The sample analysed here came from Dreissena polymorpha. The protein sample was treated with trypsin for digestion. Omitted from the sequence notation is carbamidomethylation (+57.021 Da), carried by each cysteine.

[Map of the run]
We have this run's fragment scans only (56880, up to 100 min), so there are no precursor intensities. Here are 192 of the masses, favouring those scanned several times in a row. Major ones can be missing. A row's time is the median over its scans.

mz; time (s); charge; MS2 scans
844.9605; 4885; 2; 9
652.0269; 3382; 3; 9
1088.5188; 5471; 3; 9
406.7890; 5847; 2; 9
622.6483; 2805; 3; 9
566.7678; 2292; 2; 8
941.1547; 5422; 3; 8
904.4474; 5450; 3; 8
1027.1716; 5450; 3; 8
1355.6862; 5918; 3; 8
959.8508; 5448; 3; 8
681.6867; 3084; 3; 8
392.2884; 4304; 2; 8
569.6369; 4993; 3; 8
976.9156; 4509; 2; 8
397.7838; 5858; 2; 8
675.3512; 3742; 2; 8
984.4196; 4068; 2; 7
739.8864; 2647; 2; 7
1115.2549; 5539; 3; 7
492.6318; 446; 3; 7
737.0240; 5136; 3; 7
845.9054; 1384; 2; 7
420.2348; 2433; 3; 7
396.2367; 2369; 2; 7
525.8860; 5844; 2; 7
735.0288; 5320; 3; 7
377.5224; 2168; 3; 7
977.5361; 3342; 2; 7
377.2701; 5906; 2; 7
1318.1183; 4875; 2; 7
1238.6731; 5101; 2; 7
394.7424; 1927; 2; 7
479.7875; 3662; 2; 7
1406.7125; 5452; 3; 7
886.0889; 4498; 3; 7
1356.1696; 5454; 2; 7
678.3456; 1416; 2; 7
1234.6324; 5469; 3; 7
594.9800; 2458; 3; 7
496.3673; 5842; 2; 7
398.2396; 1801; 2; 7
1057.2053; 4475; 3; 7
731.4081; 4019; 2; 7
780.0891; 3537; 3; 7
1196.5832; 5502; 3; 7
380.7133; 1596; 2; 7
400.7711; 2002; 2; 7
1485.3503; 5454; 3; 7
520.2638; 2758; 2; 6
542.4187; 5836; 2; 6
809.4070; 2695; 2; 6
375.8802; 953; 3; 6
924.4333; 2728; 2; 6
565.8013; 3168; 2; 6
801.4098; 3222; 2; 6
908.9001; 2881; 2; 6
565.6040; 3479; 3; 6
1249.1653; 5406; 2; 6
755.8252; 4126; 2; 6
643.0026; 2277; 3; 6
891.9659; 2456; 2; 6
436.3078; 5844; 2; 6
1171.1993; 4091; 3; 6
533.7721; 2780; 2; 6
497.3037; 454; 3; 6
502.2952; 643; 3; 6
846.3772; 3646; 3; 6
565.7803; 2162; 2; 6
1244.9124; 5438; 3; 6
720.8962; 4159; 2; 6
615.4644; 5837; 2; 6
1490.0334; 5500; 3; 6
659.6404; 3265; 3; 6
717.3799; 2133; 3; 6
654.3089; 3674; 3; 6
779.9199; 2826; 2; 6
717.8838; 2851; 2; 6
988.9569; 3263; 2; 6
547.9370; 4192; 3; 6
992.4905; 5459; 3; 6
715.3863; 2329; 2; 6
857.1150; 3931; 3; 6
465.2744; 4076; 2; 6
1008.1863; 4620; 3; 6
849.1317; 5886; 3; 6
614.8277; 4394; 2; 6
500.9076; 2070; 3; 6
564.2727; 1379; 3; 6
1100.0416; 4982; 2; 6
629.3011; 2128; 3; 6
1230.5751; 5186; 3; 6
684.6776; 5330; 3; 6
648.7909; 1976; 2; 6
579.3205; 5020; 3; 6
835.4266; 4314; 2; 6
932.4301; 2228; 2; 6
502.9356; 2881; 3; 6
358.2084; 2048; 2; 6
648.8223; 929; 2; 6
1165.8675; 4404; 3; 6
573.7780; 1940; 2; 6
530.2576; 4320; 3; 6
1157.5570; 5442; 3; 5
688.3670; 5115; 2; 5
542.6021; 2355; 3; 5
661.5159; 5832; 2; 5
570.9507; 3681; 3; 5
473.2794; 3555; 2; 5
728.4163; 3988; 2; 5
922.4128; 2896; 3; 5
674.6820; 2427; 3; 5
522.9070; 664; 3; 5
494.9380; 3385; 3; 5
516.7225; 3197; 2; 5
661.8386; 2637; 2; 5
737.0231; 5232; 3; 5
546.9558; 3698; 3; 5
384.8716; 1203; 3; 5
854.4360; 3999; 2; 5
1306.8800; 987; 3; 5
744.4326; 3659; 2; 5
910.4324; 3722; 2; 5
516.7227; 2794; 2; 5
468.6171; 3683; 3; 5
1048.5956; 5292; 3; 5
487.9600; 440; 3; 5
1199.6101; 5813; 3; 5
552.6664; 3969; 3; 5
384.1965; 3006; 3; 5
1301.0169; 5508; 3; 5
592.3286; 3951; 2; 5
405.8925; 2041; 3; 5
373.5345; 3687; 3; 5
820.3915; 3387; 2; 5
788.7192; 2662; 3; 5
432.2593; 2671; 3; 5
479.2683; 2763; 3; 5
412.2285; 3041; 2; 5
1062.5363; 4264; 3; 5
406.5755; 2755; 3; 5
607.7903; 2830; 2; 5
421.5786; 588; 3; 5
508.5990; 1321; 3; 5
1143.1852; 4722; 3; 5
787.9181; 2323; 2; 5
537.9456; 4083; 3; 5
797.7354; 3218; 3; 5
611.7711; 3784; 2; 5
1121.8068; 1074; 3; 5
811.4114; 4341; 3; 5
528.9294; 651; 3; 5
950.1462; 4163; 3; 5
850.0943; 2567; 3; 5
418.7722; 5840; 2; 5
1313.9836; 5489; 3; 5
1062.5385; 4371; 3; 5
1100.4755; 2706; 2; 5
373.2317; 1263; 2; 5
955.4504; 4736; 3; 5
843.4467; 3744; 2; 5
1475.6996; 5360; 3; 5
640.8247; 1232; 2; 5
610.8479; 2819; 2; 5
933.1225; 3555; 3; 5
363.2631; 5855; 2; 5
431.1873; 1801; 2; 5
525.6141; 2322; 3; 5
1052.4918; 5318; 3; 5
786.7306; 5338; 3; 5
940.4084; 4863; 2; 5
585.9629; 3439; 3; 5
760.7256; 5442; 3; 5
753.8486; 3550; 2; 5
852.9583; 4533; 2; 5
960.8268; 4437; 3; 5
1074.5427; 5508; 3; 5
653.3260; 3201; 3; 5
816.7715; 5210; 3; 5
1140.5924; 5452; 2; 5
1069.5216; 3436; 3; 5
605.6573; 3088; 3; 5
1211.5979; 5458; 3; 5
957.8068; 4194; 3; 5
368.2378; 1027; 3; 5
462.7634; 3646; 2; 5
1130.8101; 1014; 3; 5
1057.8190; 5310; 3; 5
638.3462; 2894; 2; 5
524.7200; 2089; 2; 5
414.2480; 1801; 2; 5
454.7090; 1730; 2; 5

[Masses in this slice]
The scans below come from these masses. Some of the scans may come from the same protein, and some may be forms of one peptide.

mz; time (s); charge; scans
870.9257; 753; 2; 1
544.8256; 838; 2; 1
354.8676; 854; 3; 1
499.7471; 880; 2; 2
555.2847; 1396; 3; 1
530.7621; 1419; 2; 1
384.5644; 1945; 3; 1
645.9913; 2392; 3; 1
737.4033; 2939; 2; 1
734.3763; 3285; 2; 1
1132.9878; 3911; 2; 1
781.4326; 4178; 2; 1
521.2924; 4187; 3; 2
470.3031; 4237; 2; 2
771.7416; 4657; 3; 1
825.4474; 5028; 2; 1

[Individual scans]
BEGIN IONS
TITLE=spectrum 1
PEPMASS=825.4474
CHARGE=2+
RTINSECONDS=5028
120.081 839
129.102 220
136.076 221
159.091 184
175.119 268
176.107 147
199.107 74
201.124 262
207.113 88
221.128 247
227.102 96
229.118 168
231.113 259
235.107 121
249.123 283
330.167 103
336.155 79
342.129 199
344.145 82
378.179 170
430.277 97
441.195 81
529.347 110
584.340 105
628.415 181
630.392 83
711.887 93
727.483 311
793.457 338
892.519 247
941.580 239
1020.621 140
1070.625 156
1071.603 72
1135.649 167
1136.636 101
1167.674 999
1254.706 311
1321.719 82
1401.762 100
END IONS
Matched peaks: 1167.674 [y11]; 120.081 [immonium F]; 1254.706 [y12]; 727.483 [y7]; 249.123 [b2]; 175.119 [y1]; 231.113 [b2-H2O]; 221.128 [a2]; 941.580 [y9]; 342.129 [internal-PED]; 628.415 [y6]; 378.179 [b3-H2O]; 1070.625 [y10]; 235.107 [internal-FS]; 529.347 [y5]; 584.340 [y11²⁺]; 1401.762 [y13]; 430.277 [y4]; 227.102 [internal-PE]; 207.113 [internal-FS-CO]; 344.145 [internal-EDV]; 441.195 [internal-PEDV]; 336.155 [internal-TFS]; 199.107 [internal-PE-CO]
ID: FTFSPEDVVVVAALR
Estimated probability: 99%
From: Uncharacterized protein (DPMN_062442, A0A9D4C8T1)

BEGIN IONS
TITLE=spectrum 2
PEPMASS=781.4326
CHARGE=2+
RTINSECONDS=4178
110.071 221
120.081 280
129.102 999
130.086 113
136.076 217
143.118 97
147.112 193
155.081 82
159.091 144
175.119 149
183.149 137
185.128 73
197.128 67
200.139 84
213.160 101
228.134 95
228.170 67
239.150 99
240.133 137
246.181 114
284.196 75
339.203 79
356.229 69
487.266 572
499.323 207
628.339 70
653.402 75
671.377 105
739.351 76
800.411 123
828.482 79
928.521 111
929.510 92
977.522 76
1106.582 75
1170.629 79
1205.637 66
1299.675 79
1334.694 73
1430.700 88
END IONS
Matched peaks: 129.102 [y1-H2O]; 487.266 [y4]; 136.076 [immonium Y]; 147.112 [y1]; 159.091 [immonium W]; 130.086 [y1-NH3]; 339.203 [b3-H2O]; 1106.582 [y9]; 1334.694 [y11]; 228.170 [b2]; 1205.637 [y10]
ID: KVEVEYLTLPGWK
Estimated probability: 90%
From: Adenylosuccinate synthetase (DPMN_101298, A0A9D4R8Z8)

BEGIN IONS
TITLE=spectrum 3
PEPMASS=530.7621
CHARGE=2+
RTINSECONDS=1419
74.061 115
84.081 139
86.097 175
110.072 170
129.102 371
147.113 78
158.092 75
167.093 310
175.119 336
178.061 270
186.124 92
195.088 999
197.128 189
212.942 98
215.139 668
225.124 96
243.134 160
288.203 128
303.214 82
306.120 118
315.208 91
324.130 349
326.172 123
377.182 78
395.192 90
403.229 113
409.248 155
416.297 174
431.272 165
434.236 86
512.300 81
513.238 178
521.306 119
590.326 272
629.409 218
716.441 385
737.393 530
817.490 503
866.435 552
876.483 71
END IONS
Matched peaks: 195.088 [b2]; 866.435 [y8]; 737.393 [y7]; 324.130 [b3]; 175.119 [y1]; 167.093 [a2]; 590.326 [y6]; 110.072 [immonium H]; 306.120 [b3-H2O]; 74.061 [immonium T]; 434.236 [y4]; 158.092 [y1-NH3]
ID: GHEFGVTTGR
Estimated probability: 99%
From: Adenylosuccinate synthetase (DPMN_101298, A0A9D4R8Z8)

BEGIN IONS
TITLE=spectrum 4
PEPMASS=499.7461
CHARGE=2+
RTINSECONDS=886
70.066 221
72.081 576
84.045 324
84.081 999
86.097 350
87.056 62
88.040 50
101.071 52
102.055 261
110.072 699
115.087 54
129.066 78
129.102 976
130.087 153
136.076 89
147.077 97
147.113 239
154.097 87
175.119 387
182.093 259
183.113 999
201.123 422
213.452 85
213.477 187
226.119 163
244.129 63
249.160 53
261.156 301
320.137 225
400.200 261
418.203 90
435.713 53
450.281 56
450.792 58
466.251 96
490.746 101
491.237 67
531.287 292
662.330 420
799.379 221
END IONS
Matched peaks: 110.072 [immonium H]; 662.330 [y5]; 175.119 [y1]; 86.097 [immonium L/I]; 84.045 [immonium E-H2O]; 531.287 [y4]; 400.200 [y6²⁺]; 102.055 [immonium E]; 182.093 [b2-H2O]; 320.137 [b3-NH3]; 799.379 [y6]; 490.746 [precursor-H2O²⁺]; 418.203 [y3]; 491.237 [precursor-NH3²⁺]; 87.056 [immonium N]; 435.713 [y7²⁺]; 101.071 [a1]
ID: QAHMLNER
Estimated probability: 80%
Lower-ranked matches: QAHMDQLR (confidence 15%)
Different peptides fit this precursor.
From: G-protein coupled receptors family 1 profile domain-containing protein (DPMN_166289, A0A9D4EXQ2), if the peptide is right

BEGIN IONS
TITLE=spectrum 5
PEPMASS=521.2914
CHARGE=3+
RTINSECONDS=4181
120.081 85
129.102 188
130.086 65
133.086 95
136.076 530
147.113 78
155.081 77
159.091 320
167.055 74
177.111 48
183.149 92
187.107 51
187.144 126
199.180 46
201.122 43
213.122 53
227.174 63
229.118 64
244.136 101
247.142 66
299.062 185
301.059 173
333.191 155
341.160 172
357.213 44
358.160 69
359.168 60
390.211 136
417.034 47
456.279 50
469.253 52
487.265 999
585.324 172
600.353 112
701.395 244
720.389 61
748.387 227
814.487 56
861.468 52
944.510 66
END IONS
Matched peaks: 487.265 [y4]; 136.076 [immonium Y]; 159.091 [immonium W]; 701.395 [y6]; 748.387 [b6]; 129.102 [y1-H2O]; 341.160 [internal-PGW]; 585.324 [b5]; 333.191 [y2]; 390.211 [y3]; 600.353 [y5]; 244.136 [y4²⁺]; 147.113 [y1]; 155.081 [internal-PG]; 358.160 [internal-EVE]; 944.510 [b8-H2O]; 130.086 [y1-NH3]; 229.118 [internal-VE]; 720.389 [a6]; 814.487 [y7]; 469.253 [y4-H2O]; 861.468 [b7]; 456.279 [b4]; 357.213 [b3]; 201.122 [internal-VE-CO]
ID: KVEVEYLTLPGWK
Estimated probability: 99%
From: Adenylosuccinate synthetase (DPMN_101298, A0A9D4R8Z8)

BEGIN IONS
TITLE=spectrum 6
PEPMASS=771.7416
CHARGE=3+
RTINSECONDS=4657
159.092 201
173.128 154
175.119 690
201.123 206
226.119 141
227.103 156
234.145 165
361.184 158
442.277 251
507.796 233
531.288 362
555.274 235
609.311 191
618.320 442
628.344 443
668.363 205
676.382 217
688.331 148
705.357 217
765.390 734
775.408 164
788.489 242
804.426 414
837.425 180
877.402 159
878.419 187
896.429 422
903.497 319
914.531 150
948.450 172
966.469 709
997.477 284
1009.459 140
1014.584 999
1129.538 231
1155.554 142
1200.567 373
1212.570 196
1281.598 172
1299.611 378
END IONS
Matched peaks: 1014.584 [y9]; 966.469 [b8]; 1200.567 [b10]; 788.489 [y7]; 555.274 [internal-PETVQ]; 507.796 [y9²⁺]; 1129.538 [b9]; 668.363 [internal-PETVQI]; 609.311 [b5]; 837.425 [b7]; 948.450 [b8-H2O]; 234.145 [y2]
ID: HPVFQLDEYAVPETVQILSK
Estimated probability: 90%
From: Phosphatidate cytidylyltransferase (DPMN_035705, A0A9D4RN92)
Further peaks fit a co-eluting peptide: KDLYANVVLSGGTTMFSGIADR [z=3] - 175.119 [y1]; 361.184 [y3]; 531.288 [y5]; 618.320 [y6]; 705.357 [b6]; 765.390 [y7]; 804.426 [b7]; 896.429 [y8]; 903.497 [b8]; 997.477 [y9]; 1155.554 [y11]; 1212.570 [y12]

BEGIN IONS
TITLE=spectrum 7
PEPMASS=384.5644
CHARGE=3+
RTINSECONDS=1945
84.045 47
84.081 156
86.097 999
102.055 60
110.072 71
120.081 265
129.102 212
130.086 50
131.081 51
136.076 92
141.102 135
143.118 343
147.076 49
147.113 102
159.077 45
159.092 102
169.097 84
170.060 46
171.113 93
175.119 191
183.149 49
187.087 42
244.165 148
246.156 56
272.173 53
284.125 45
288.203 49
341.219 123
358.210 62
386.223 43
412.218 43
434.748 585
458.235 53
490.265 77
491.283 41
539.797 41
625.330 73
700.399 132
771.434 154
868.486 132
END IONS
Matched peaks: 86.097 [immonium L/I]; 434.748 [y8²⁺]; 143.118 [a2]; 129.102 [y1-H2O]; 84.081 [immonium K-NH3]; 771.434 [y7]; 244.165 [y2]; 141.102 [internal-PA-CO]; 868.486 [y8]; 700.399 [y6]; 147.113 [y1]; 171.113 [b2]; 169.097 [internal-PA]; 625.330 [internal-PADKVN]; 358.210 [y3]; 130.086 [y1-NH3]; 284.125 [internal-PAD]; 412.218 [internal-PADK]; 386.223 [y7²⁺]
ID: LGIPADKVNPK
Estimated probability: 99%
From: Uncharacterized protein (DPMN_062442, A0A9D4C8T1)

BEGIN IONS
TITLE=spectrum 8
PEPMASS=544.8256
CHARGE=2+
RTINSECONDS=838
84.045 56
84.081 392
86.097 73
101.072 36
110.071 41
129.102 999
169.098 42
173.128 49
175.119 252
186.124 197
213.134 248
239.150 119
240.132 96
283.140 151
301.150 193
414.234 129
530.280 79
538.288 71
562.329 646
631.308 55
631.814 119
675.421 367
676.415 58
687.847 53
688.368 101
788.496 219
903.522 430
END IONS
Matched peaks: 562.329 [y5]; 903.522 [y8]; 84.081 [immonium K-NH3]; 175.119 [y1]; 788.496 [y7]; 186.124 [b2]; 301.150 [b3]; 283.140 [b3-H2O]; 414.234 [b4]; 86.097 [immonium L/I]; 169.098 [b2-NH3]
ID: GKDLIGTTKR
Estimated probability: 99%
From: Adenylosuccinate synthetase (DPMN_101298, A0A9D4R8Z8)

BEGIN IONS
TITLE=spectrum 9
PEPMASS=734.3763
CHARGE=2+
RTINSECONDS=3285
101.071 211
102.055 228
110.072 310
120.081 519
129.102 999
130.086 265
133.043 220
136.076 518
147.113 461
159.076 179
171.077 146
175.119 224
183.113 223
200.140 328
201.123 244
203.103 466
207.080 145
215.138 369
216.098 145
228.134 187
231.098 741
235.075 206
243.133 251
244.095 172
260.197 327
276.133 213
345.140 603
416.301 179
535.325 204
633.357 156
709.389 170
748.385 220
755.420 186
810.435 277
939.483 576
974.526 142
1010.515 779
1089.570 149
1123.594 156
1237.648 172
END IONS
Matched peaks: 129.102 [y1-H2O]; 1010.515 [y9]; 231.098 [b2]; 345.140 [b3]; 939.483 [y8]; 120.081 [immonium F]; 203.103 [a2]; 147.113 [y1]; 200.140 [internal-NL-CO]; 260.197 [y2]; 810.435 [y7]; 130.086 [y1-NH3]; 102.055 [immonium E]; 228.134 [internal-NL]; 1237.648 [y11]; 244.095 [internal-EN]; 709.389 [y6]; 1123.594 [y10]; 216.098 [internal-NT]
ID: TENLAETSNTFLK
Estimated probability: 90%
From: V-SNARE coiled-coil homology domain-containing protein (DPMN_100117, A0A9D4LGW5)

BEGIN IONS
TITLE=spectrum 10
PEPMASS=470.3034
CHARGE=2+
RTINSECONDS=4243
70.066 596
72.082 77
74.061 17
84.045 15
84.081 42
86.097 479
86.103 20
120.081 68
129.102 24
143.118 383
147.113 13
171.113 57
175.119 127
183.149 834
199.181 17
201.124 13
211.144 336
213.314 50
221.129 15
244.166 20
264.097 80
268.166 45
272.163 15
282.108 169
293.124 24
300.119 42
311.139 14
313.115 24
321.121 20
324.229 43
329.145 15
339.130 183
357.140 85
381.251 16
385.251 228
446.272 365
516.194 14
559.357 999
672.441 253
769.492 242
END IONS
Matched peaks: 559.357 [y5]; 183.149 [internal-LP-CO]; 70.066 [immonium P]; 86.097 [immonium L/I]; 143.118 [a2]; 446.272 [y4]; 211.144 [internal-LP]; 672.441 [y6]; 769.492 [y7]; 385.251 [y7²⁺]; 175.119 [y1]; 171.113 [b2]; 268.166 [b3]; 324.229 [internal-LPI]; 74.061 [immonium T]; 381.251 [b4]; 272.163 [internal-LGT]
ID: GLPILGTLR
Estimated probability: 80%
Lower-ranked matches: something unlisted (confidence 20%)
From: Uncharacterized protein (DPMN_062442, A0A9D4C8T1), if the peptide is right

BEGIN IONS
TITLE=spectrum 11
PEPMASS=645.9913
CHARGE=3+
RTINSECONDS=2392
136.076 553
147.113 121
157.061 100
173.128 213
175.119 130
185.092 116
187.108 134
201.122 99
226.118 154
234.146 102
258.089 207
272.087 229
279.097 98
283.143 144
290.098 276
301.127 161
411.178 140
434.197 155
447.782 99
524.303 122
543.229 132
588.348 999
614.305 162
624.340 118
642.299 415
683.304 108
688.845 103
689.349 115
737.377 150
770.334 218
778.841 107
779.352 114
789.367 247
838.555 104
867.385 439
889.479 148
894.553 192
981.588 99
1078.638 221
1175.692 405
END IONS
Matched peaks: 588.348 [y12²⁺]; 1175.692 [y12]; 290.098 [b3]; 272.087 [b3-H2O]; 1078.638 [y11]; 894.553 [y9]; 283.143 [internal-PGGA]; 147.113 [y1]; 157.061 [b2-H2O]; 447.782 [y9²⁺]; 201.122 [y2-NH3]; 981.588 [y10]
ID: SSDVDPCPPSPIVRPGGAK
Estimated probability: 90%
From: G-protein coupled receptors family 1 profile domain-containing protein (DPMN_166289, A0A9D4EXQ2)

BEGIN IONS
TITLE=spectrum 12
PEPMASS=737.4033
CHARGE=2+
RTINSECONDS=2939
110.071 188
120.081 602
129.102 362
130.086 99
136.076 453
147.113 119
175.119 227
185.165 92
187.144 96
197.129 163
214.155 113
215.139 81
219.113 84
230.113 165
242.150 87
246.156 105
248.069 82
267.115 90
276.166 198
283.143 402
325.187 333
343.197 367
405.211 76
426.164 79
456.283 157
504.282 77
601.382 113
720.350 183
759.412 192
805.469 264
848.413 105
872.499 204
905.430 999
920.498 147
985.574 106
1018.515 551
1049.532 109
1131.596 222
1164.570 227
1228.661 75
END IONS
Matched peaks: 905.430 [y8]; 1018.515 [y9]; 343.197 [b3]; 325.187 [b3-H2O]; 175.119 [y1]; 1131.596 [y10]; 276.166 [y2]; 720.350 [y6]; 230.113 [internal-TQ]; 197.129 [b2-H2O]; 456.283 [b4]; 214.155 [internal-QL-CO]; 848.413 [y7]; 187.144 [a2]; 242.150 [internal-QL]; 215.139 [b2]; 504.282 [y4]; 405.211 [y3]
ID: ITQLLGQSEVETR
Estimated probability: 90%
From: uridine/cytidine kinase (DPMN_154481, A0A9D4J9Y5)

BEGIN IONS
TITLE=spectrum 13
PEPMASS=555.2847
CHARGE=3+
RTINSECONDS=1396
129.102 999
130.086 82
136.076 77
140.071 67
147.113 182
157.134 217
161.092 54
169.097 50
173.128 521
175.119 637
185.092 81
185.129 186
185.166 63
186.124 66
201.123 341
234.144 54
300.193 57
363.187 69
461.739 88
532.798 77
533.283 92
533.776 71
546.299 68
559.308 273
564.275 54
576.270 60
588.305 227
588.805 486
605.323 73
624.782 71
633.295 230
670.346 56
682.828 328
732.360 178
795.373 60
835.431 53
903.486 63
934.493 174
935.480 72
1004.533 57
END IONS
Matched peaks: 175.119 [y1]; 173.128 [a2]; 201.123 [b2]; 682.828 [y13²⁺]; 633.295 [y12²⁺]; 732.360 [y14²⁺]; 461.739 [y9²⁺]; 624.782 [y12-NH3²⁺]; 576.270 [y11²⁺]; 300.193 [b3]
ID: SLVVNNDTSSSAASRR
Estimated probability: 90%
From: G-protein coupled receptors family 1 profile domain-containing protein (DPMN_166289, A0A9D4EXQ2)

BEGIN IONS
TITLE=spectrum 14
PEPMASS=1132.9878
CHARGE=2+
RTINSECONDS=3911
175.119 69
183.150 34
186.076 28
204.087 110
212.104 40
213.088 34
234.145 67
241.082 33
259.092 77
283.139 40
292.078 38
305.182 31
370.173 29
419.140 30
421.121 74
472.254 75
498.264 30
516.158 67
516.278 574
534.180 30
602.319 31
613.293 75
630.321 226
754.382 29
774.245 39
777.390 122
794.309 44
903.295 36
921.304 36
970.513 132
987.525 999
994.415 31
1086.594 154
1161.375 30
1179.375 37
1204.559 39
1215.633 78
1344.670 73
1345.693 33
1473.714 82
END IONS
Matched peaks: 987.525 [y9]; 516.278 [y5]; 630.321 [y6]; 1086.594 [y10]; 777.390 [y7]; 1473.714 [y13]; 1215.633 [y11]; 259.092 [internal-EE]; 613.293 [y6-NH3]; 472.254 [internal-PLFN]; 1344.670 [y12]; 234.145 [y2]; 516.158 [b5-H2O]; 283.139 [internal-PNA]; 212.104 [internal-NP]; 774.245 [b7-H2O]; 1179.375 [b10]; 921.304 [b8]; 241.082 [internal-EE-H2O]; 305.182 [y3]; 498.264 [y5-H2O]; 1161.375 [b10-H2O]; 419.140 [b4]; 370.173 [internal-PNAS]
ID: TSDDDEEEEEVPLFNPNASK
Estimated probability: 99%
From: Phosphatidate cytidylyltransferase (DPMN_035705, A0A9D4RN92)

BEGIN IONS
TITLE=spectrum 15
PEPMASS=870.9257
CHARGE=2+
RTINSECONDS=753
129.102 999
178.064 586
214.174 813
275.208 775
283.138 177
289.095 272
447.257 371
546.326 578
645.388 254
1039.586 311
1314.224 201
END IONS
Matched peaks: 129.102 [y1-H2O]; 275.208 [y2]; 546.326 [y5]; 447.257 [y4]; 1039.586 [y10]; 289.095 [b2]; 645.388 [y6]
ID: CQGGNNAGHTVVVGDKK
Estimated probability: 90%
From: Adenylosuccinate synthetase (DPMN_101298, A0A9D4R8Z8)

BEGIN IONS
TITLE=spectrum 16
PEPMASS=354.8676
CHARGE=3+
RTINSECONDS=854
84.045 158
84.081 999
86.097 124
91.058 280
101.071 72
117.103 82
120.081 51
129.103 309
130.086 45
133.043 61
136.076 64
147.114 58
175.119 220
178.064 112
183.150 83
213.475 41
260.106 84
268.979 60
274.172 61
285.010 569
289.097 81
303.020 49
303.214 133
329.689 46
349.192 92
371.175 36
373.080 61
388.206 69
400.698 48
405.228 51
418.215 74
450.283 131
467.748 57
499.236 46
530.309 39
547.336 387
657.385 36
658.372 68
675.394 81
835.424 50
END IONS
Matched peaks: 84.081 [immonium K-NH3]; 547.336 [y4]; 175.119 [y1]; 84.045 [immonium Q-NH3]; 303.214 [y2]; 450.283 [y3]; 349.192 [precursor-NH3³⁺]; 675.394 [y5]; 418.215 [y6²⁺]; 101.071 [immonium Q]; 388.206 [b3]; 658.372 [y5-NH3]; 133.043 [immonium C(cam)]; 274.172 [y4²⁺]; 467.748 [y7²⁺]; 120.081 [immonium F]; 835.424 [y6]; 499.236 [b4-NH3]; 329.689 [y5-NH3²⁺]; 530.309 [y4-NH3]; 371.175 [b3-NH3]
ID: KVCQPFKR
Estimated probability: 99%
From: G-protein coupled receptors family 1 profile domain-containing protein (DPMN_166289, A0A9D4EXQ2)

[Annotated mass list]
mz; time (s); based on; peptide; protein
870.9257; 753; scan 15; CQGGNNAGHTVVVGDKK; Adenylosuccinate synthetase (A0A9D4R8Z8)
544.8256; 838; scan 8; GKDLIGTTKR; Adenylosuccinate synthetase (A0A9D4R8Z8)
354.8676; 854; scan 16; KVCQPFKR; G-protein coupled receptors family 1 profile domain-containing protein (A0A9D4EXQ2)
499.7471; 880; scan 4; QAHMLNER (uncertain); G-protein coupled receptors family 1 profile domain-containing protein (A0A9D4EXQ2), if the peptide is right
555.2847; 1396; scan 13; SLVVNNDTSSSAASRR; G-protein coupled receptors family 1 profile domain-containing protein (A0A9D4EXQ2)
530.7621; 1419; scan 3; GHEFGVTTGR; Adenylosuccinate synthetase (A0A9D4R8Z8)
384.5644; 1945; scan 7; LGIPADKVNPK; Uncharacterized protein (A0A9D4C8T1)
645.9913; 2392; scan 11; SSDVDPCPPSPIVRPGGAK; G-protein coupled receptors family 1 profile domain-containing protein (A0A9D4EXQ2)
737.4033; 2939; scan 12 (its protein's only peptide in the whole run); ITQLLGQSEVETR; uridine/cytidine kinase (A0A9D4J9Y5) (rests on one peptide)
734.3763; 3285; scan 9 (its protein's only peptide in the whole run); TENLAETSNTFLK; V-SNARE coiled-coil homology domain-containing protein (A0A9D4LGW5) (rests on one peptide)
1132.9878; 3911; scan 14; TSDDDEEEEEVPLFNPNASK; Phosphatidate cytidylyltransferase (A0A9D4RN92)
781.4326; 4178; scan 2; KVEVEYLTLPGWK; Adenylosuccinate synthetase (A0A9D4R8Z8)
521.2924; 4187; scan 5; KVEVEYLTLPGWK; Adenylosuccinate synthetase (A0A9D4R8Z8)
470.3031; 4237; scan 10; GLPILGTLR (uncertain); Uncharacterized protein (A0A9D4C8T1), if the peptide is right
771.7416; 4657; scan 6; HPVFQLDEYAVPETVQILSK; Phosphatidate cytidylyltransferase (A0A9D4RN92)
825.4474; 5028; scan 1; FTFSPEDVVVVAALR; Uncharacterized protein (A0A9D4C8T1)

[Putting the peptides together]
- Scans 1 and 7: 2 peptides of Uncharacterized protein (DPMN_062442, A0A9D4C8T1). These scans cover residues 32-46 and 360-370 of its 424 residues. Scan 10 may belong here too.
- Scans 2, 3, 5, 8 and 15: 4 peptides of Adenylosuccinate synthetase (DPMN_101298, A0A9D4R8Z8). These scans cover residues 69-85, 159-168, 328-337 and 401-413 of its 446 residues.
- Scans 6 and 14: 2 peptides of Phosphatidate cytidylyltransferase (DPMN_035705, A0A9D4RN92). These scans cover residues 26-45 and 310-329 of its 448 residues.
- Scans 11, 13 and 16: 3 peptides of G-protein coupled receptors family 1 profile domain-containing protein (DPMN_166289, A0A9D4EXQ2). These scans cover residues 140-147, 292-310 and 355-370 of its 472 residues. Scan 4 may belong here too.